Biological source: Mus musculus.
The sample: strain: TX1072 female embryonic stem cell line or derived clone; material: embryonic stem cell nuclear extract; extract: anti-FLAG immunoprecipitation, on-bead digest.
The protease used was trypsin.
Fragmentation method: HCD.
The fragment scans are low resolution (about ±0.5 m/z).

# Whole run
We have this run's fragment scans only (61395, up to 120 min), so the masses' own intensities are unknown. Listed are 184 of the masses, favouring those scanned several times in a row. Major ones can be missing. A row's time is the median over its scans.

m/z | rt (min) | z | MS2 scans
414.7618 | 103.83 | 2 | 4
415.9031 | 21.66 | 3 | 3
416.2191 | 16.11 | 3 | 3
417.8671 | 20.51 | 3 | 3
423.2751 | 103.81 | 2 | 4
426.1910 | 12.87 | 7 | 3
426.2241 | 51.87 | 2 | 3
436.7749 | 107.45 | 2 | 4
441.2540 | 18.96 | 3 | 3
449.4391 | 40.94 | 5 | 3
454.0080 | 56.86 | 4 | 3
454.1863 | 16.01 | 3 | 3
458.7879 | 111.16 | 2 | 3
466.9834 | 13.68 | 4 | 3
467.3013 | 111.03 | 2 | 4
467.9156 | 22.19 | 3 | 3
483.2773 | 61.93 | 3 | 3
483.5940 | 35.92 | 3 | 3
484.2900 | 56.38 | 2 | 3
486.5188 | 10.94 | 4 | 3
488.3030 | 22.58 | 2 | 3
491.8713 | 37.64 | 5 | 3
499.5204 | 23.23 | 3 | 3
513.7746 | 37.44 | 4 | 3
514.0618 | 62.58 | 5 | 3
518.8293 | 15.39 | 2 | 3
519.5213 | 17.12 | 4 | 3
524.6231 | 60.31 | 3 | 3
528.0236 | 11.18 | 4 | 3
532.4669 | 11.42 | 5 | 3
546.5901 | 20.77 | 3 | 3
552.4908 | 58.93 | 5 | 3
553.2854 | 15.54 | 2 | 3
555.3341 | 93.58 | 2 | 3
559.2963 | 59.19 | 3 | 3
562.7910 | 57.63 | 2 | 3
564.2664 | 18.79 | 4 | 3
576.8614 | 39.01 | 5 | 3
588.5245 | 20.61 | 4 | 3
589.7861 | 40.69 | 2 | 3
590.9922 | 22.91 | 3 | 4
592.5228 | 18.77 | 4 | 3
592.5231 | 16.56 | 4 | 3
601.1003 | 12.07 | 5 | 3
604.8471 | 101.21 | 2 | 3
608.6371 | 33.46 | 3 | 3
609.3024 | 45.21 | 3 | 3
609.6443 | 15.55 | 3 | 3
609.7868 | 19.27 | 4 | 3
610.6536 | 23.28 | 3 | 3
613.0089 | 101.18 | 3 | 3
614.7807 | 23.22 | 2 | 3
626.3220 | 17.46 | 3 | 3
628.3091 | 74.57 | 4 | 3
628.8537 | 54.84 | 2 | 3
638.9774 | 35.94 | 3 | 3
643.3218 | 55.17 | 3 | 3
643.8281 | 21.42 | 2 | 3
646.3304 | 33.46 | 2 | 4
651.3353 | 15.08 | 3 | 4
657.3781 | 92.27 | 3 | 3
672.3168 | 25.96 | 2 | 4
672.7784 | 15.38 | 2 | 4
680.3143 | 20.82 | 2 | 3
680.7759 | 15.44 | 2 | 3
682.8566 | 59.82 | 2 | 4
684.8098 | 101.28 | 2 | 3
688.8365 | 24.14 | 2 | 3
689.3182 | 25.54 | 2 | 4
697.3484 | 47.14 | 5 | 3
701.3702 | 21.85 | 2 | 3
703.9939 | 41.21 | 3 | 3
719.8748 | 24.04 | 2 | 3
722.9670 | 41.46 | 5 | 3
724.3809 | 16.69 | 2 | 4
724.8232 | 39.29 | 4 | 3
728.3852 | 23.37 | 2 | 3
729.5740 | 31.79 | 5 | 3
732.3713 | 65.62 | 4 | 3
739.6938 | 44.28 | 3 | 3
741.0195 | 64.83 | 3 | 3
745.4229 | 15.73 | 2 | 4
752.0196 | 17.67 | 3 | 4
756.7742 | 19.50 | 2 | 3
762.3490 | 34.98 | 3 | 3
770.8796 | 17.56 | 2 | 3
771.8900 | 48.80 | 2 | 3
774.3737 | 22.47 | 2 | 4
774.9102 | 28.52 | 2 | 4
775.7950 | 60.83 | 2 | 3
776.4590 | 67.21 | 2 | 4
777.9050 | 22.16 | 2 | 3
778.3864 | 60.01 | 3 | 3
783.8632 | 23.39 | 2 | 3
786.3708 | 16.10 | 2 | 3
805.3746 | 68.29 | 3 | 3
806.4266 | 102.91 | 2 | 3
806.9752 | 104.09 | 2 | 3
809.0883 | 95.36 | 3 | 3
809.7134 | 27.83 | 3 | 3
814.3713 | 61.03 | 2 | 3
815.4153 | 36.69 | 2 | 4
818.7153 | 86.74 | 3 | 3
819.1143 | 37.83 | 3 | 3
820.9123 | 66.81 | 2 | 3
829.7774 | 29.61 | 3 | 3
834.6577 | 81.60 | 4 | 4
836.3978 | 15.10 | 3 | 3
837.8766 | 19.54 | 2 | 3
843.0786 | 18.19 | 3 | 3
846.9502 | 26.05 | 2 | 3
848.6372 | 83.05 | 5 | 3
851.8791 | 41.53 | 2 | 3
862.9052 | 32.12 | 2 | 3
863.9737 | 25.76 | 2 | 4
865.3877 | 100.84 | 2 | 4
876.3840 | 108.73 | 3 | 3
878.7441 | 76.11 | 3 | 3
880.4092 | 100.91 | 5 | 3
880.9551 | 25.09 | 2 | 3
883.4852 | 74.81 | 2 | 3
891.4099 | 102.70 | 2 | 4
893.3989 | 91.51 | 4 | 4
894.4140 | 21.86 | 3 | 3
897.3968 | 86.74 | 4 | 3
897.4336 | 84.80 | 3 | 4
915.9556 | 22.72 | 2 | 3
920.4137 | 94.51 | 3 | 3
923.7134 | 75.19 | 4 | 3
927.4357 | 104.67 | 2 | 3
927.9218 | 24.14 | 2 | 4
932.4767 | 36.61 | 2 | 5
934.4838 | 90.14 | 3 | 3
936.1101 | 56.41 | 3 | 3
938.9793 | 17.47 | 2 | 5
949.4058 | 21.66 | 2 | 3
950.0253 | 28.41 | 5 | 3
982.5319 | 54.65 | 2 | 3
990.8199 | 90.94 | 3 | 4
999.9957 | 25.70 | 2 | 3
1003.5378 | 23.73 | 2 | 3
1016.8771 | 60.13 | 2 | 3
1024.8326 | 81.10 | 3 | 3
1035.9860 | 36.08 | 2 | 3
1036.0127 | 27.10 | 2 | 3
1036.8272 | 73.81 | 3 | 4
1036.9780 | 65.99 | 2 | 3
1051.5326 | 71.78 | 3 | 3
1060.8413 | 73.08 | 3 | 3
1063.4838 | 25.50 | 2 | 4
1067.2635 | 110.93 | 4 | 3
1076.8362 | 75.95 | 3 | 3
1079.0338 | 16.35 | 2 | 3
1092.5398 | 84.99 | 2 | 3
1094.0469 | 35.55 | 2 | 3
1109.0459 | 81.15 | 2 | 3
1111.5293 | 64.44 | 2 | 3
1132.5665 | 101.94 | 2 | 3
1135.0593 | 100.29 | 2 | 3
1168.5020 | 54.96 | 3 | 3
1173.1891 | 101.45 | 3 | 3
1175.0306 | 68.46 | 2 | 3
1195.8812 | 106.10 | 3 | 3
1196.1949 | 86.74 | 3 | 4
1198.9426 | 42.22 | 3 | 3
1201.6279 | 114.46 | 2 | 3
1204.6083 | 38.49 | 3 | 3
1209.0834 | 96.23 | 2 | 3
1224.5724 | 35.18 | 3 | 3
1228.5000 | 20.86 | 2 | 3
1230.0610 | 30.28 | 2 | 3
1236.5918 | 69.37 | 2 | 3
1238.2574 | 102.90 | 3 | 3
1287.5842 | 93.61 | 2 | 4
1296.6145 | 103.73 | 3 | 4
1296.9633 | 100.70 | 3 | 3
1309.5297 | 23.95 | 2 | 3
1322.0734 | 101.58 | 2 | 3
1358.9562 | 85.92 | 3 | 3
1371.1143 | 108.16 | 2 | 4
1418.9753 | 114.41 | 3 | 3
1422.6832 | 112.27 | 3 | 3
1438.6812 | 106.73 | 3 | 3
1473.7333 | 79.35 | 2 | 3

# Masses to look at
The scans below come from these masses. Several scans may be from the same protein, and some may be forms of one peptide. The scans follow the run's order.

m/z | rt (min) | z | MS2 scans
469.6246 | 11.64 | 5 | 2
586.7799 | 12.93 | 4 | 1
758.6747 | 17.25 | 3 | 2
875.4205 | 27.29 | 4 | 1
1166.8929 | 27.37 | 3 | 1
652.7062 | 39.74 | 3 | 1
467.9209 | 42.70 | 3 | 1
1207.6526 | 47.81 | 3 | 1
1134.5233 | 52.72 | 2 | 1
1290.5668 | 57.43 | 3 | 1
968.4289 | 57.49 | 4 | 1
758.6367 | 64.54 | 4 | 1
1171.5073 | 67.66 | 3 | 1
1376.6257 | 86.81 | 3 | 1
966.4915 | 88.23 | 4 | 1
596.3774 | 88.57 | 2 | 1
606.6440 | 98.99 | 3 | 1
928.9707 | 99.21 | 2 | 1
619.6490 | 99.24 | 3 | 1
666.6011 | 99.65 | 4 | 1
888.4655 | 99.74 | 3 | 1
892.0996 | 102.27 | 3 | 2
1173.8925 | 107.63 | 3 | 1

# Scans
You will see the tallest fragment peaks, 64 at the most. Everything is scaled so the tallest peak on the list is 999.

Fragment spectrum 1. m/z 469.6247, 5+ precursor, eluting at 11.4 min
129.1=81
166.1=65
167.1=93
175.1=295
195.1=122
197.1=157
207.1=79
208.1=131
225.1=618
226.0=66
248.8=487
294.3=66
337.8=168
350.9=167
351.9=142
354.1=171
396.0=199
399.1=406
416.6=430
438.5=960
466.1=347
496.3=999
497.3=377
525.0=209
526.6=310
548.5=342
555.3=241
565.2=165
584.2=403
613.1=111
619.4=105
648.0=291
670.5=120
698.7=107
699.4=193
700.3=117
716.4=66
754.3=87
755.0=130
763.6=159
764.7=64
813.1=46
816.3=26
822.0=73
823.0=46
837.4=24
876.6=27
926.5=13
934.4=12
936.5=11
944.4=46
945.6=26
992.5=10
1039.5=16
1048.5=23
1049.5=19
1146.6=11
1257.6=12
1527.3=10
Fragment matches: 496.3 is y4, 225.1 is b2, 248.8 is y4++, 399.1 is y3, 584.2 is b17+++, 497.3 is y4 13C, 466.1 is p-H2O^5, 548.5 is y15+++, 175.1 is y1, 648.0 is y11++, 354.1 is b3, 350.9 is b11+++, 565.2 is b6, 197.1 is a2, 208.1 is b2-NH3, 613.1 is y17+++, 619.4 is y10++, 207.1 is b2-H2O, 822.0 is y15++, 294.3 is y2-H2O, 716.4 is y12++, 944.4 is y8, 945.6 is y8 13C, 816.3 is b9
Peptide call: SHEGPGHGGPHGHRPHDVPSHR
Conf.: very high

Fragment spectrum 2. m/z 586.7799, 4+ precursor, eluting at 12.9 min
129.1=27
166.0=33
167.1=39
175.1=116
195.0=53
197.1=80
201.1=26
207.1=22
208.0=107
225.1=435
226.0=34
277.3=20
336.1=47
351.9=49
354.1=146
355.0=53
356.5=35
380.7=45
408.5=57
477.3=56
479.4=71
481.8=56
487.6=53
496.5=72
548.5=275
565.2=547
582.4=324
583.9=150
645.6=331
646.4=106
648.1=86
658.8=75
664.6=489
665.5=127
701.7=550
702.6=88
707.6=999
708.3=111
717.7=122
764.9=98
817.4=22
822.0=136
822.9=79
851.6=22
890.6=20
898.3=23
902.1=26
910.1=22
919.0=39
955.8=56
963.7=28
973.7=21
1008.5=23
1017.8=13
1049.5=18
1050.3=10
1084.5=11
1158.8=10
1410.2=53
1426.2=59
Same neutral mass as scan 1, in a different charge state, but 2 min later. The peaks in common include that scan's b2, b3, b6, b17+++, y1, y11++, y15++ and y15+++.
Fragment matches: 707.6 is y20+++ or y12-H2O++, 565.2 is b6, 664.6 is y19+++, 225.1 is b2, 645.6 is y18+++, 582.4 is p-H2O++++, 548.5 is y15+++, 583.9 is b17+++, 354.1 is b3, 822.0 is y15++, 175.1 is y1, 208.0 is b2-NH3, 764.9 is y13++, 648.1 is y11++, 197.1 is a2, 351.9 is b7++, 336.1 is b3-H2O, 919.0 is y17++, 207.1 is b2-H2O, 910.1 is y17-H2O++, 973.7 is b19++
Peptide call: SHEGPGHGGPHGHRPHDVPSHR
Conf.: very high

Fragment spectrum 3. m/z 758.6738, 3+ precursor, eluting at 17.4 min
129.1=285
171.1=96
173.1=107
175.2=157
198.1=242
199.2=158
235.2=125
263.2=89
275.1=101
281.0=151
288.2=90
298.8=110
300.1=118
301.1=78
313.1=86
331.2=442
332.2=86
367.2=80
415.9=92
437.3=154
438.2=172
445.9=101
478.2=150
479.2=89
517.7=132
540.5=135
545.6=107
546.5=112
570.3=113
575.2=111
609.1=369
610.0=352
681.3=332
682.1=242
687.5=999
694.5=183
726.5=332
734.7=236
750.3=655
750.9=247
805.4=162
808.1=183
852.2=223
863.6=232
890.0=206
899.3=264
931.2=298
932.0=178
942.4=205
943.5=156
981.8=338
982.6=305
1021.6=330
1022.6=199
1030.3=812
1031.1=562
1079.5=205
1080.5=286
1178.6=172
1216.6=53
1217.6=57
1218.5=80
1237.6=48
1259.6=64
Fragment matches: no assignments
Peptide call: not identified

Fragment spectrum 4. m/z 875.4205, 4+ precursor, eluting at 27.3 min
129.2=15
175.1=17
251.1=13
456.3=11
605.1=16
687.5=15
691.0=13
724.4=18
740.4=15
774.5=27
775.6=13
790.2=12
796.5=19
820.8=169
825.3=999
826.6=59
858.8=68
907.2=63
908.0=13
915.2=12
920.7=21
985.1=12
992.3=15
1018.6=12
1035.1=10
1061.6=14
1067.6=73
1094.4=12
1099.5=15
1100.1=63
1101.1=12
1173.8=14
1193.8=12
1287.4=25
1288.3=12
Fragment matches: 825.3 is b21+++, 820.8 is y21-NH3+++, 1067.6 is y27+++, 1100.1 is y19++, 907.2 is y16++, 826.6 is y21+++, 774.5 is y7, 1287.4 is y22++, 920.7 is y23+++, 775.6 is y7 13C
Peptide call: MAPPQSQWPNYEEKPHVHTESNHSSIAIQR
Conf.: very high

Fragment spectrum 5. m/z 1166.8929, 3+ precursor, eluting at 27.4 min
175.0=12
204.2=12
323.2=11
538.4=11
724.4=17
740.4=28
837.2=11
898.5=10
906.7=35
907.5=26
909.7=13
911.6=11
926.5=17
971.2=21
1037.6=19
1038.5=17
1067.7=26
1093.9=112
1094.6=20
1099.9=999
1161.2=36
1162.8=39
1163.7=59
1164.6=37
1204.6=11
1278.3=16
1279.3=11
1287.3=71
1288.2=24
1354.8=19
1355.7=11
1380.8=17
Fragment matches: 1099.9 is y28+++ or y19++, 1093.9 is y28-H2O+++ or y28-NH3+++, 1287.3 is y22++, 1161.2 is p-H2O+++, 740.4 is b7, 1067.7 is y27+++, 971.2 is y17++, 926.5 is b8
Peptide call: MAPPQSQWPNYEEKPHVHTESNHSSIAIQR
Conf.: low

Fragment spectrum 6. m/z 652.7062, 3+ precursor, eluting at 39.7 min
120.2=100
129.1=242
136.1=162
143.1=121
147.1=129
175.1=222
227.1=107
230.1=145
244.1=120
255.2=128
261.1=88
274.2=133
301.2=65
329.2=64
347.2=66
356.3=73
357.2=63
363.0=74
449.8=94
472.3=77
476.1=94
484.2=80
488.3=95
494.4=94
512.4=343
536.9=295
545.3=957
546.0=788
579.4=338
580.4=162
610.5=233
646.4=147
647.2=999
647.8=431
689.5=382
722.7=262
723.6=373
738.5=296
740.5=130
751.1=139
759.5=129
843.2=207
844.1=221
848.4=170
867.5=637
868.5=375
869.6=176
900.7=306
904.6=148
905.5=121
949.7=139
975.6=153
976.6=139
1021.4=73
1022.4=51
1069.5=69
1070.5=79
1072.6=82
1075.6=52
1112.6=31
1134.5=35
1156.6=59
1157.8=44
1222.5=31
Fragment matches: 545.3 is y10++, 867.5 is b7, 689.5 is b12++, 868.5 is b7 13C, 512.4 is b4, 579.4 is y5, 900.7 is y16++, 722.7 is y13++, 129.1 is a1, 175.1 is y1, 844.1 is y15++, 843.2 is b15++, 580.4 is y5 13C, 975.6 is y9-NH3, 255.2 is y2-NH3, 488.3 is y9-NH3++ or y9-H2O++, 494.4 is b4-H2O, 1072.6 is y10-NH3, 1021.4 is b9, 1022.4 is b9 13C, 1134.5 is b10
Peptide call: RLLEPEEPGLSRPPLPR
Conf.: very high

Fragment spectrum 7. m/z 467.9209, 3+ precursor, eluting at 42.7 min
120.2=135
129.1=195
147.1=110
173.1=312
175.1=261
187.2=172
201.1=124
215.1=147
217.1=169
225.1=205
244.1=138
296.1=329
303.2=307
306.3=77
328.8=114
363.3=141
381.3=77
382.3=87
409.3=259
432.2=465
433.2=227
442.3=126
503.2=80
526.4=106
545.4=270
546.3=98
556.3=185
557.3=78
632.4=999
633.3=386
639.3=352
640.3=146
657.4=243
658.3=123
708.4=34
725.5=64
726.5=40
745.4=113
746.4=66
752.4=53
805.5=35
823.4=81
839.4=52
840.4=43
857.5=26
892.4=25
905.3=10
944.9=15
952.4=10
Fragment matches: 632.4 is y5, 432.2 is y3, 633.3 is y5 13C, 639.3 is b6-H2O, 296.1 is b3, 303.2 is y2, 545.4 is y4, 175.1 is y1, 409.3 is b4, 657.4 is b6, 225.1 is b2, 556.3 is b5, 217.1 is y3++, 640.3 is b6-H2O 13C, 120.2 is imm(F), 658.3 is b6 13C, 745.4 is y6, 546.3 is y4 13C, 557.3 is b5 13C, 381.3 is a4, 746.4 is y6 13C, 752.4 is b7-H2O, 839.4 is b8-H2O, 857.5 is b8
Peptide call: SHAIFTISIEQR
Conf.: very high

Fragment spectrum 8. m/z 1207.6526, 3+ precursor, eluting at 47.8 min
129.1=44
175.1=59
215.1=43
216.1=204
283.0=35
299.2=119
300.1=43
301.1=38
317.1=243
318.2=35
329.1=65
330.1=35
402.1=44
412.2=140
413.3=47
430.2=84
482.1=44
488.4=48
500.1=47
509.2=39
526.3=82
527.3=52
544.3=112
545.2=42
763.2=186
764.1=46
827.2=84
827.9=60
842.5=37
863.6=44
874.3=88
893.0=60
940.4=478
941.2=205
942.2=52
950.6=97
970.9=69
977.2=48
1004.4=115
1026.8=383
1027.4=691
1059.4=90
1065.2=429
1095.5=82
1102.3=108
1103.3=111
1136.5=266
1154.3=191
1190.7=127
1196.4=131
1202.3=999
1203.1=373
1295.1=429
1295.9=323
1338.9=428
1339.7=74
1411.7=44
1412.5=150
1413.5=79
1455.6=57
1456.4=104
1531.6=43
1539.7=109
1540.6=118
Fragment matches: 940.4 is y16++, 1295.1 is y23++, 1026.8 is y28+++, 317.1 is b3, 216.1 is b2, 1154.3 is y20++, 763.2 is y13++, 412.2 is b4-H2O, 299.2 is b3-H2O, 1004.4 is y17++, 544.3 is b5, 1539.7 is y28++, 1102.3 is y30+++, 430.2 is b4, 827.2 is y14++, 526.3 is b5-H2O, 175.1 is y1, 1455.6 is y26++, 488.4 is y4, 1411.7 is y25++, 402.1 is a4, 545.2 is b5 13C, 842.5 is y7
Peptide call: SQTLNPASFSPLATQAKPEKPSTLQRPQETVIR
Conf.: very high

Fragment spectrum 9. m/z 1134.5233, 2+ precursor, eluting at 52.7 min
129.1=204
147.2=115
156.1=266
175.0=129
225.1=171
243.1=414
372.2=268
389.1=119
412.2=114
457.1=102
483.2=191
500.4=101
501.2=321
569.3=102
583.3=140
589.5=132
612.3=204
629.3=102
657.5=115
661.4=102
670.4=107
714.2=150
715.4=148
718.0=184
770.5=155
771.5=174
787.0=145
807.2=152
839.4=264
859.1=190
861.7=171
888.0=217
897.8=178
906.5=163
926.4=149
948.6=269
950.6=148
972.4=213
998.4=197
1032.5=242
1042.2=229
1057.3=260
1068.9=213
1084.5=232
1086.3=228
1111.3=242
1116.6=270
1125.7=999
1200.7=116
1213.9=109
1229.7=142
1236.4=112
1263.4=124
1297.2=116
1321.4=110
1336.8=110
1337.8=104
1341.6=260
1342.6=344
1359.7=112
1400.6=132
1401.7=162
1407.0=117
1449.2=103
Fragment matches: 1125.7 is p-H2O++, 243.1 is y2, 1342.6 is b13, 501.2 is y4, 948.6 is b9, 372.2 is y3, 156.1 is y1, 839.4 is y7, 129.1 is a1, 225.1 is y2-H2O, 1401.7 is a14, 926.4 is y8, 412.2 is b4, 629.3 is y5
Peptide call: RALASNTSFFSGCSPIQEESH
Conf.: very high

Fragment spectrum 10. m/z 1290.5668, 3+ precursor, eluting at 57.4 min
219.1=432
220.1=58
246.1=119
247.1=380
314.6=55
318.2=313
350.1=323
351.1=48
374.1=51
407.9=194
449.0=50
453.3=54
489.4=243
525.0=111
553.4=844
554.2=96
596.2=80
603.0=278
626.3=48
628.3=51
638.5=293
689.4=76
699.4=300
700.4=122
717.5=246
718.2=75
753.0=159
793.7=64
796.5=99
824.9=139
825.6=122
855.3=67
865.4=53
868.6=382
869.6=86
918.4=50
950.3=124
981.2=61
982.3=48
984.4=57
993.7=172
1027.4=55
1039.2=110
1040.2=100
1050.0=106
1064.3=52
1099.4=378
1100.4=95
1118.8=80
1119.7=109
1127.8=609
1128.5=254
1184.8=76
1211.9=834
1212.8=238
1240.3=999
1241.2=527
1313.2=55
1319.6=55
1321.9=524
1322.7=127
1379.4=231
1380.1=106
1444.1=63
Fragment matches: 1240.3 is y26++, 553.4 is y10++, 1211.9 is y25++, 1127.8 is y23++, 1321.9 is y27++, 219.1 is a2, 868.6 is y18++, 247.1 is b2, 1099.4 is y22++, 350.1 is y6++, 318.2 is b3, 699.4 is y6, 638.5 is y12++, 603.0 is y11++, 717.5 is y14++, 489.4 is y8++, 1379.4 is y28++, 407.9 is y7++, 993.7 is y20++, 753.0 is y15++, 824.9 is y17++, 950.3 is y19++, 700.4 is y6 13C, 246.1 is y2, 525.0 is y9++, 796.5 is y16++ or y7-H2O, 1118.8 is y23-H2O++, 596.2 is b5, 1184.8 is y34+++, 1444.1 is y29++, 984.4 is y20-H2O++, 314.6 is y5++, 453.3 is a4, 628.3 is y5
Peptide call: FVAYDEEEEDYGPAGPNSYSGSAGTAVGAYDAPREAR at M+1
Conf.: low
Lower-ranked matches: FVAYDEEEEDYGPAGPN[Deamidated]SYSGSAGTAVGAYDAPREAR [very low]
A deamidated peptide is hard to tell from a heavier isotope of the unmodified one.

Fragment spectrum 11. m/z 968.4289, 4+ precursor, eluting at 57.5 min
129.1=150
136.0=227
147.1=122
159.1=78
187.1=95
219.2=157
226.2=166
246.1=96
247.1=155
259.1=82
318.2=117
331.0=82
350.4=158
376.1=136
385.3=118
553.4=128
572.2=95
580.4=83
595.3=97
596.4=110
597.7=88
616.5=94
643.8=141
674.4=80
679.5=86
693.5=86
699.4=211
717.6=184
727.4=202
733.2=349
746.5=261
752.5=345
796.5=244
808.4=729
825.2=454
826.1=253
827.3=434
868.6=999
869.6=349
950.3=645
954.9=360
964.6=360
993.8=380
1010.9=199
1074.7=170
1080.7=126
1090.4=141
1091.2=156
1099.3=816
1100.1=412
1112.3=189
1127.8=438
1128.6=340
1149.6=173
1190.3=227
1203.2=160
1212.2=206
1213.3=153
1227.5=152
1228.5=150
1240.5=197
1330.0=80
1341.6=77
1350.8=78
Fragment matches: 868.6 is y18++, 1099.3 is y22++, 808.4 is y25+++ or b14++, 950.3 is y19++, 825.2 is y17++, 1127.8 is y23++, 827.3 is y26+++, 993.8 is y20++, 733.2 is y22+++, 752.5 is y23+++, 796.5 is y16++ or y7-H2O, 136.0 is imm(Y), 699.4 is y6, 1240.5 is y26++, 1112.3 is b9, 717.6 is y14++, 350.4 is y6++, 219.2 is a2, 247.1 is b2, 1227.5 is b10, 553.4 is y10++, 318.2 is b3, 596.4 is b5, 246.1 is y2
Peptide call: FVAYDEEEEDYGPAGPNSYSGSAGTAVGAYDAPREAR at M+2
Conf.: high
Lower-ranked matches: FVAYDEEEEDYGPAGPN[Deamidated]SYSGSAGTAVGAYDAPREAR at M+1 [very low]
A deamidated peptide is hard to tell from a heavier isotope of the unmodified one.

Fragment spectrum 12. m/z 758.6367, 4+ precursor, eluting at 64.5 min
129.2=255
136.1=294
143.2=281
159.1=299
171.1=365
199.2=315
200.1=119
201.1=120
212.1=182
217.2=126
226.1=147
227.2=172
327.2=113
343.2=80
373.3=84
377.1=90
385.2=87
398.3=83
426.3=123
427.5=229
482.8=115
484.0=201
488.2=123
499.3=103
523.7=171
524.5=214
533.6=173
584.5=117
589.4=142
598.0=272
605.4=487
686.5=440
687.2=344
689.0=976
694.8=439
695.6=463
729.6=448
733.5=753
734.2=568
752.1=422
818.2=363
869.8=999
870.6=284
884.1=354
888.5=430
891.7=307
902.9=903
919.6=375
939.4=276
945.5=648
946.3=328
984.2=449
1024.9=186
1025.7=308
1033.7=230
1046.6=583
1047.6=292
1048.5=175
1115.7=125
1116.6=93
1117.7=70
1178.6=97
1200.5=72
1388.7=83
Fragment matches: 869.8 is y22+++, 945.5 is y24+++, 1046.6 is y8, 984.2 is y16++, 694.8 is y11++, 752.1 is y12++, 919.6 is y15++, 171.1 is a2, 884.1 is y14++, 199.2 is b2, 159.1 is imm(W), 136.1 is imm(Y), 598.0 is b11++ or b6, 1033.7 is y17++, 427.5 is b8++, 484.0 is b9++, 533.6 is b10++, 523.7 is y8++, 1115.7 is b20++, 488.2 is y4, 426.3 is b4, 327.2 is b3, 1388.7 is y11, 398.3 is a4
Peptide call: TPQVGDRVLVEATYNPNMPFKWNAQR
Conf.: very high

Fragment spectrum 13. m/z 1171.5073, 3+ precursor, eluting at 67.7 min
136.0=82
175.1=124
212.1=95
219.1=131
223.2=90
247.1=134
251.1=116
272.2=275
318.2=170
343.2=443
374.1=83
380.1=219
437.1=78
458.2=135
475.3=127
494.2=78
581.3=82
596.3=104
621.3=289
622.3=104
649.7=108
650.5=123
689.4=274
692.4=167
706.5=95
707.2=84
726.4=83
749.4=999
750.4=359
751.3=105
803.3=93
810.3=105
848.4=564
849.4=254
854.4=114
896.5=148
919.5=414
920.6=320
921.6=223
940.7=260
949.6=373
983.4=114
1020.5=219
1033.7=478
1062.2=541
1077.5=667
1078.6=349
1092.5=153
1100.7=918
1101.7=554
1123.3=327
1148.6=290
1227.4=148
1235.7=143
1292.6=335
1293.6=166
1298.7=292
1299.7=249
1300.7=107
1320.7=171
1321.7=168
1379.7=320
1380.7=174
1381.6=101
Fragment matches: 749.4 is y7, 1077.5 is y11, 848.4 is y8, 1062.2 is y23++, 1033.7 is y22++, 343.2 is y3, 919.5 is y9, 949.6 is y20++, 750.4 is y7 13C, 1078.6 is y11 13C, 1292.6 is y14, 1379.7 is y15, 1148.6 is y12, 621.3 is y5, 272.2 is y2, 940.7 is y20-H2O++, 849.4 is y8 13C, 1020.5 is y10, 1380.7 is y15 13C, 318.2 is b3, 692.4 is y6, 1293.6 is y14 13C, 1227.4 is b10, 1235.7 is y13, 458.2 is y4, 247.1 is b2, 219.1 is a2, 175.1 is y1, 983.4 is b8, 854.4 is b7, 596.3 is b5, 622.3 is y5 13C, 136.0 is imm(Y)
Peptide call: FVAYDEEEEDYGPAGPNSYSGSAGTAVGAYDAPR
Conf.: very high

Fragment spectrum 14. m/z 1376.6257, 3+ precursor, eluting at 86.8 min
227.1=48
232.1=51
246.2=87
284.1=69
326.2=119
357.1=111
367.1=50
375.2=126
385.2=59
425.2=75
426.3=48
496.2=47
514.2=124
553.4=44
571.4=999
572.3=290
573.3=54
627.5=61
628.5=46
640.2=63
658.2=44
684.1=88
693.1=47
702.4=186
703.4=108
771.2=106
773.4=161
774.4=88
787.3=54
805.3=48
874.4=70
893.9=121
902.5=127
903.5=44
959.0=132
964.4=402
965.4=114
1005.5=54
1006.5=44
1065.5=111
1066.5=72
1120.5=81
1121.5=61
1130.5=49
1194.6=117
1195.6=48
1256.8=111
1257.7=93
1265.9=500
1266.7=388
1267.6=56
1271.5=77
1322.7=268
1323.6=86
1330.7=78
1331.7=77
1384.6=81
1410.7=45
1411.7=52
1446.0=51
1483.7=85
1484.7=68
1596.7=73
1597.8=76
Fragment matches: 571.4 is y5, 1265.9 is y23++, 572.3 is y5 13C, 702.4 is y6, 773.4 is y7, 902.5 is y8, 375.2 is y3, 1194.6 is y10, 357.1 is y3-H2O, 1256.8 is y23-H2O++, 1065.5 is y9, 703.4 is y6 13C, 246.2 is y2, 1323.6 is y11, 1066.5 is y9 13C, 1195.6 is y10 13C, 1410.7 is y12, 553.4 is y5-H2O, 903.5 is y8 13C
Peptide call: AAGTECLQASHCTLVLPEGTEGSFSIDSEEYEAMPVEVK
Conf.: high

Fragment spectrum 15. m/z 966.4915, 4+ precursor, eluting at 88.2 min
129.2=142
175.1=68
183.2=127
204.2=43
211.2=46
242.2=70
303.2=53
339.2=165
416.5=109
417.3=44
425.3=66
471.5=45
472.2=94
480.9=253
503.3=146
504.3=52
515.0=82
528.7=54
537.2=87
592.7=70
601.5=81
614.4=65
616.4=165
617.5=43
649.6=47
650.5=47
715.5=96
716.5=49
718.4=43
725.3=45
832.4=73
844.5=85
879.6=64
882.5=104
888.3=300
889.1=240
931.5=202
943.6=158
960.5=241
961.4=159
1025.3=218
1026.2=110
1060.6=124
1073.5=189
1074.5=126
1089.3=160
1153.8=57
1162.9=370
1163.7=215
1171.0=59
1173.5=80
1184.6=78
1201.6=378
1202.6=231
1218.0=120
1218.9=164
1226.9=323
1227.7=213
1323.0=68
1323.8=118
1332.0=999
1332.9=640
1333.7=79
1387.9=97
Fragment matches: 1332.0 is y22++, 1201.6 is b10, 1162.9 is y19++, 1226.9 is y20++, 888.3 is y22+++, 480.9 is b8++, 960.5 is b8, 1202.6 is b10 13C, 1025.3 is y17++, 931.5 is y8, 1073.5 is b9, 616.4 is y5, 1089.3 is y18++, 961.4 is b8 13C, 943.6 is y16++, 503.3 is y4, 1074.5 is b9 13C, 1060.6 is y9, 416.5 is y3 or b7++, 715.5 is y6, 472.2 is b4-NH3, 537.2 is b9++, 844.5 is y7, 601.5 is b10++, 1184.6 is b10-NH3, 832.4 is b7, 242.2 is b2-H2O, 175.1 is y1, 879.6 is y15++, 1153.8 is y19-H2O++, 303.2 is y2, 504.3 is y4 13C, 716.5 is y6 13C, 718.4 is b6, 617.5 is y5 13C
Peptide call: KMTQNDNQLQPIQFQYQDNIKNLESEVLSLQR
Conf.: very high

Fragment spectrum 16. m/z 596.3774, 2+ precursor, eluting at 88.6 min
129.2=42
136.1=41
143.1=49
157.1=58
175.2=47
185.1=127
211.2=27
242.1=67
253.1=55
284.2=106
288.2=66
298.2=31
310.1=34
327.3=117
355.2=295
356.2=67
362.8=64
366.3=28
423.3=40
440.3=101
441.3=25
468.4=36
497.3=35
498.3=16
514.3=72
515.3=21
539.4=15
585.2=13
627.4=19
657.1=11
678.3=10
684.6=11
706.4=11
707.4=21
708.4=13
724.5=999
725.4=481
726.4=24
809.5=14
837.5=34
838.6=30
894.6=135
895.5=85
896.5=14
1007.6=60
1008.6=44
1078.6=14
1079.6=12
Fragment matches: 724.5 is y6, 725.4 is y6 13C, 355.2 is b4, 894.6 is y8, 185.1 is b2, 327.3 is a4, 440.3 is a5, 895.5 is y8 13C, 514.3 is y4, 356.2 is b4 13C, 288.2 is y2, 362.8 is y6++, 1007.6 is y9, 175.2 is y1, 1008.6 is y9 13C, 468.4 is b5, 497.3 is y4-NH3, 837.5 is y7, 298.2 is b3, 707.4 is y6-NH3, 515.3 is y4 13C, 498.3 is y4-NH3 13C, 706.4 is y6-H2O
Peptide call: LALGIPLPELR
Conf.: moderate
Lower-ranked matches: IALGLPIPEIR [very low]
The sequence fits with Ile and with Leu.

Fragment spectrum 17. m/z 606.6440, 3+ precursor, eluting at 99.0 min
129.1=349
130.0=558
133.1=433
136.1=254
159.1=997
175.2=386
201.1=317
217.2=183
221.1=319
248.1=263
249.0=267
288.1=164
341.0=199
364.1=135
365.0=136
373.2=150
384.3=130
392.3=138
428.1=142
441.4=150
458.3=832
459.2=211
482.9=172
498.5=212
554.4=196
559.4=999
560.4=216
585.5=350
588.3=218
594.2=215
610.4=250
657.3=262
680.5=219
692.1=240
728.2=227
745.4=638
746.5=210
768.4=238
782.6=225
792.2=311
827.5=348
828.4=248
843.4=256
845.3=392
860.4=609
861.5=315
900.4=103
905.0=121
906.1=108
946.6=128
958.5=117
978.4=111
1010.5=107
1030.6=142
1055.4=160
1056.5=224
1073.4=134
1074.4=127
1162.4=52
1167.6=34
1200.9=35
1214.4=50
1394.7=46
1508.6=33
Fragment matches: 559.4 is y5, 159.1 is imm(W), 458.3 is y4, 745.4 is y6, 860.4 is y7, 845.3 is b7 or y14++, 175.2 is y1, 201.1 is y3++, 861.5 is y7 13C, 249.0 is b2-NH3, 248.1 is b2-H2O, 657.3 is b5, 843.4 is y7-NH3, 1056.5 is b9-NH3, 560.4 is y5 13C, 459.2 is y4 13C, 746.5 is y6 13C, 288.1 is y2, 1055.4 is b9-H2O, 373.2 is y6++, 1030.6 is y9, 1073.4 is b9, 384.3 is y3-NH3, 958.5 is b8
Peptide call: QHPFFMGLDWTGLLR
Conf.: very high

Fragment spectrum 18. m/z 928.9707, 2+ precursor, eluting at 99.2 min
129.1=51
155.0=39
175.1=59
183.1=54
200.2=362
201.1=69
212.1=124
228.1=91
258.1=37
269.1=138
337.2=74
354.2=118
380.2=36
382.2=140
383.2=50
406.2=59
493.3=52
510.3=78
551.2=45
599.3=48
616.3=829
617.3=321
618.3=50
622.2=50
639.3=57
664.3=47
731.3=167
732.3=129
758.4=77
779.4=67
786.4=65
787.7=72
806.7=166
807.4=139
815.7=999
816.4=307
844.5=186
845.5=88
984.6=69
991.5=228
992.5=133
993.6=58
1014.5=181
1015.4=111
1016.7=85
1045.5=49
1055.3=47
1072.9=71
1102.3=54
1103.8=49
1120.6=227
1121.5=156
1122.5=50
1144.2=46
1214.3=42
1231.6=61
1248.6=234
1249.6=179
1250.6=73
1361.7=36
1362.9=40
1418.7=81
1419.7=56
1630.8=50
Fragment matches: 815.7 is y14++, 616.3 is y5, 200.2 is a2, 617.3 is y5 13C, 1248.6 is y10, 991.5 is y8, 1120.6 is y9, 844.5 is y7, 1249.6 is y10 13C, 731.3 is y6, 1121.5 is y9 13C, 992.5 is y8 13C, 228.1 is b2, 845.5 is y7 13C, 1418.7 is y12, 1231.6 is y10-NH3, 406.2 is y3, 175.1 is y1, 1419.7 is y12 13C, 599.3 is y5-NH3, 1361.7 is y11
Peptide call: NIPNGLQEFLDPLCQR
Conf.: very high

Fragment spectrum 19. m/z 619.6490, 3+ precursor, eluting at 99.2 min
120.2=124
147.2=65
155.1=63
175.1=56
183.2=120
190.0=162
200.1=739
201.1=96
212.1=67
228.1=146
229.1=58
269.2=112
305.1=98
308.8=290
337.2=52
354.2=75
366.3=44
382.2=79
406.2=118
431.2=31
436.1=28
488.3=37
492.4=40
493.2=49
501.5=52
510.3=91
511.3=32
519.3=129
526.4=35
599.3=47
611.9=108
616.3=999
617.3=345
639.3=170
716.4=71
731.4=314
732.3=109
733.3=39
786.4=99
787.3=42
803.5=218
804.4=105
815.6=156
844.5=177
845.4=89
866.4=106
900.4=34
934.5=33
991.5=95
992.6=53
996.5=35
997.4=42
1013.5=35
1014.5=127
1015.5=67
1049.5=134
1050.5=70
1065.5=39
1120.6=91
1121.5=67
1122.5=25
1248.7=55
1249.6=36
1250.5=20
Same neutral mass as scan 18, in a different charge state and at about the same time. Recurring here: that scan's y3, y5, y6, y7, y8, y9, y10 and y14++.
Fragment matches: 616.3 is y5, 200.1 is a2, 617.3 is y5 13C, 731.4 is y6, 308.8 is y5++, 844.5 is y7, 815.6 is y14++, 228.1 is b2, 519.3 is y4, 120.2 is imm(F), 406.2 is y3, 732.3 is y6 13C, 866.4 is b8, 991.5 is y8, 1120.6 is y9, 845.4 is y7 13C, 1121.5 is y9 13C, 175.1 is y1, 1248.7 is y10, 992.6 is y8 13C, 599.3 is y5-NH3, 366.3 is y6++, 1249.6 is y10 13C, 1013.5 is b9, 996.5 is b9-NH3
Peptide call: NIPNGLQEFLDPLCQR
Conf.: very high

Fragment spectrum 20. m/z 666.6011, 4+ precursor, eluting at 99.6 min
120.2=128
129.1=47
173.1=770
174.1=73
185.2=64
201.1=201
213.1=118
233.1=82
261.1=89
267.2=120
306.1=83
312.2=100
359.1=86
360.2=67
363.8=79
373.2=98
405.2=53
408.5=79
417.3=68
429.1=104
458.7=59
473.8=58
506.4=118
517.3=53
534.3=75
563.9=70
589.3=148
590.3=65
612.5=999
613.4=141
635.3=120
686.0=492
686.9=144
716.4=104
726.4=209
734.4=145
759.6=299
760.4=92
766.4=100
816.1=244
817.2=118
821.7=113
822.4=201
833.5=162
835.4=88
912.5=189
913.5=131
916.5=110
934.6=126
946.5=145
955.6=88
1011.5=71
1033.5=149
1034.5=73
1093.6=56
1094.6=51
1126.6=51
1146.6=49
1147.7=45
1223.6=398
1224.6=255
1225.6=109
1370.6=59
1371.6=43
Fragment matches: 612.5 is y10++, 173.1 is a2, 686.0 is y11++, 1223.6 is y10, 759.6 is y12++, 1224.6 is y10 13C, 816.1 is y13++, 726.4 is y6, 201.1 is b2, 912.5 is y7, 1033.5 is b10, 589.3 is y5, 734.4 is b7, 913.5 is y7 13C, 120.2 is imm(F), 934.6 is b9, 506.4 is y8++ or b5, 821.7 is y21+++, 916.5 is b9-H2O, 716.4 is b7-H2O, 373.2 is y3, 835.4 is b8, 363.8 is y6++, 1034.5 is b10 13C, 1011.5 is y8, 563.9 is y9++, 590.3 is y5 13C, 185.2 is b4++, 1370.6 is y11, 517.3 is b10++, 1126.6 is y9, 1371.6 is y11 13C
Peptide call: TVPAHVETVVLFFPDVWHCLPTR
Conf.: very high

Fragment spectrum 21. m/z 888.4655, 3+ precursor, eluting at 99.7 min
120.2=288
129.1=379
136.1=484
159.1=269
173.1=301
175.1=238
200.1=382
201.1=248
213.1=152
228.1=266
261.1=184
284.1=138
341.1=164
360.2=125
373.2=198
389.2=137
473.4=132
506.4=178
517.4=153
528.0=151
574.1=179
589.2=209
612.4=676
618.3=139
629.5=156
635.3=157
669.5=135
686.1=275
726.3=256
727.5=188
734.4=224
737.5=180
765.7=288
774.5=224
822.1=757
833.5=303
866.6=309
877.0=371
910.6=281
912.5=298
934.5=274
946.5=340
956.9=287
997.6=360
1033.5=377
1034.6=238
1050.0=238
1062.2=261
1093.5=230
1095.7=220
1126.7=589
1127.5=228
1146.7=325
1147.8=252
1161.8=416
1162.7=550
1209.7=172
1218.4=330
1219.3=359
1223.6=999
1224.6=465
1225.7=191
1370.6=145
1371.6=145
Same neutral mass as scan 20, in a different charge state and at about the same time. Shared peaks include that scan's y6, y7, y9, y10, y10++, y11, y11++ and y21+++.
Fragment matches: 1223.6 is y10, 822.1 is y21+++, 612.4 is y10++, 1126.7 is y9, 1224.6 is y10 13C, 1033.5 is b10, 1146.7 is b11, 173.1 is a2, 912.5 is y7, 120.2 is imm(F), 686.1 is y11++, 934.5 is b9, 159.1 is imm(W), 726.3 is y6, 1147.8 is b11 13C, 175.1 is y1, 1034.6 is b10 13C, 734.4 is b7, 589.2 is y5, 373.2 is y3, 574.1 is b11++, 506.4 is b5 or y8++, 517.4 is b10++, 1370.6 is y11, 1371.6 is y11 13C
Peptide call: TVPAHVETVVLFFPDVWHCLPTR
Conf.: very high

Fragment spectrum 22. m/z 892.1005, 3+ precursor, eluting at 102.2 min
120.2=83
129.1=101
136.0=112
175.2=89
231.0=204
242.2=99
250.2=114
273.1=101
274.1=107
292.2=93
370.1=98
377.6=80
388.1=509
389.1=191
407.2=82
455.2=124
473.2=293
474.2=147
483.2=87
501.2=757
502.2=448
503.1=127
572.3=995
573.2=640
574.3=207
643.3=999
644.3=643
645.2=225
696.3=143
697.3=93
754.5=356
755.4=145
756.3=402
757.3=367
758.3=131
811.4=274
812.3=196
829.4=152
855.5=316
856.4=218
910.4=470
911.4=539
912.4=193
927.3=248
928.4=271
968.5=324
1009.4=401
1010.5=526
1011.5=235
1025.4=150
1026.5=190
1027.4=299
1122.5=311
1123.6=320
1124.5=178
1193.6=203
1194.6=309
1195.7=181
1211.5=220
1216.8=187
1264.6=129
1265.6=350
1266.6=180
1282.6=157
Fragment matches: 501.2 is b5-H2O, 910.4 is b16++, 1009.4 is b18++, 754.5 is y6, 968.5 is y8, 855.5 is y7, 811.4 is b7, 856.4 is y7 13C, 755.4 is y6 13C, 1264.6 is y22++, 136.0 is imm(Y), 274.1 is b3-H2O, 292.2 is b3, 175.2 is y1, 120.2 is imm(F), 407.2 is y3
Peptide call: FGSVQEYEACFGQFILTPHIMTR
Conf.: high

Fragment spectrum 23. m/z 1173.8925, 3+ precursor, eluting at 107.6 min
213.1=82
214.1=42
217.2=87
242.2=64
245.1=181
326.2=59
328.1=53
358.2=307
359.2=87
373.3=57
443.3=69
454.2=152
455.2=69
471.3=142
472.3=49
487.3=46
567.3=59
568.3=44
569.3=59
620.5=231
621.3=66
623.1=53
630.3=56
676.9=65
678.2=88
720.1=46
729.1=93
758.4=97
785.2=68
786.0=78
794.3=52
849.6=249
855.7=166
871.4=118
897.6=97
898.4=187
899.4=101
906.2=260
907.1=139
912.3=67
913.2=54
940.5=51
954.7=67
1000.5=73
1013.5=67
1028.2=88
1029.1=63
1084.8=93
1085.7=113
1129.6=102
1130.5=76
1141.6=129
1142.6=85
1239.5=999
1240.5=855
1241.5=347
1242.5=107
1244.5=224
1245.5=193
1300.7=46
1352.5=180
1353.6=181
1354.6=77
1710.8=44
Fragment matches: 1239.5 is y11, 1240.5 is y11 13C, 906.2 is b16++, 849.6 is b15++, 620.5 is y11++, 1244.5 is b11, 1245.5 is b11 13C, 898.4 is y8, 1353.6 is y12 13C, 245.1 is y4++, 1352.5 is y12, 855.7 is y15++, 471.3 is y4-NH3, 1141.6 is b20++, 871.4 is b8, 1129.6 is b10 or y20-H2O++, 899.4 is y8 13C, 758.4 is b7, 1084.8 is b19++, 729.1 is b13++, 1028.2 is b18++, 1000.5 is b9, 912.3 is y16++, 954.7 is b17++, 1013.5 is y9, 676.9 is y12++, 242.2 is b3-H2O, 373.3 is y3, 630.3 is b6, 472.3 is y4-NH3 13C
Peptide call: SDGRDVQLEEDPDLQLPFLLPEDGYSCDVVR
Conf.: very high

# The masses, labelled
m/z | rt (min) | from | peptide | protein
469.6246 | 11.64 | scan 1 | SHEGPGHGGPHGHRPHDVPSHR | Ppp1r10
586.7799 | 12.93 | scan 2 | SHEGPGHGGPHGHRPHDVPSHR | Ppp1r10
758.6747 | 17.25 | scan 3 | not assigned | -
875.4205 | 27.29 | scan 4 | MAPPQSQWPNYEEKPHVHTESNHSSIAIQR | Afdn
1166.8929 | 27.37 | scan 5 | MAPPQSQWPNYEEKPHVHTESNHSSIAIQR (uncertain) | Afdn, if the peptide is right
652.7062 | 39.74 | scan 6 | RLLEPEEPGLSRPPLPR | Afdn
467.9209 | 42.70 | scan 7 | SHAIFTISIEQR | Kif4
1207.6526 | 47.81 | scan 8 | SQTLNPASFSPLATQAKPEKPSTLQRPQETVIR | Afdn
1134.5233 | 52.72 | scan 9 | RALASNTSFFSGCSPIQEESH | Kif4
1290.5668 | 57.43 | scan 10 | FVAYDEEEEDYGPAGPNSYSGSAGTAVGAYDAPREAR at M+1 (uncertain) | Afdn
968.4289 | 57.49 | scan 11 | FVAYDEEEEDYGPAGPNSYSGSAGTAVGAYDAPREAR at M+2 | Afdn
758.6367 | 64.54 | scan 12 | TPQVGDRVLVEATYNPNMPFKWNAQR | Ccar1
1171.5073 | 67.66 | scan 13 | FVAYDEEEEDYGPAGPNSYSGSAGTAVGAYDAPR | Afdn
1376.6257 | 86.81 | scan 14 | AAGTECLQASHCTLVLPEGTEGSFSIDSEEYEAMPVEVK | Agk
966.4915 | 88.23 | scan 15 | KMTQNDNQLQPIQFQYQDNIKNLESEVLSLQR | Kif4
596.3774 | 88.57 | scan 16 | LALGIPLPELR (I or L uncertain) | Cad (or a close relative)
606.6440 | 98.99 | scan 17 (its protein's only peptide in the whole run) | QHPFFMGLDWTGLLR | Mast2 (rests on one peptide)
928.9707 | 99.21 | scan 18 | NIPNGLQEFLDPLCQR | Afdn
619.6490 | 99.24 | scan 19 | NIPNGLQEFLDPLCQR | Afdn
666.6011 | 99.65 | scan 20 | TVPAHVETVVLFFPDVWHCLPTR | Ccar1
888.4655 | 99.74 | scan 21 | TVPAHVETVVLFFPDVWHCLPTR | Ccar1
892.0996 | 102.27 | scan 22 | FGSVQEYEACFGQFILTPHIMTR | Cad
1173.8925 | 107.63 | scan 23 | SDGRDVQLEEDPDLQLPFLLPEDGYSCDVVR | Afdn

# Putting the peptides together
- Scans 4, 6, 8, 10, 11, 13, 18, 19 and 23: 7 peptides of Afadin (Afdn, Q9QZQ1). These scans cover residues 916-962, 1242-1271, 1445-1477, 1672-1688 and 1728-1764 of its 1820 residues. Scan 5 may belong here too.
- Scans 7, 9 and 15: 3 peptides of Chromosome-associated kinesin KIF4 (Kif4, P33174). These scans cover residues 213-224, 543-574 and 1211-1231 of its 1231 residues.
- Scans 12, 20 and 21: 2 peptides of Cell division cycle and apoptosis regulator protein 1 (Ccar1, Q8CH18). These scans cover residues 176-201 and 558-580 of its 1146 residues.
- Scans 16 and 22: 2 peptides of Multifunctional protein CAD (Cad, B2RQC6). These scans cover residues 709-719 and 2152-2174 of its 2225 residues. 1 of the peptides could also come from a close relative.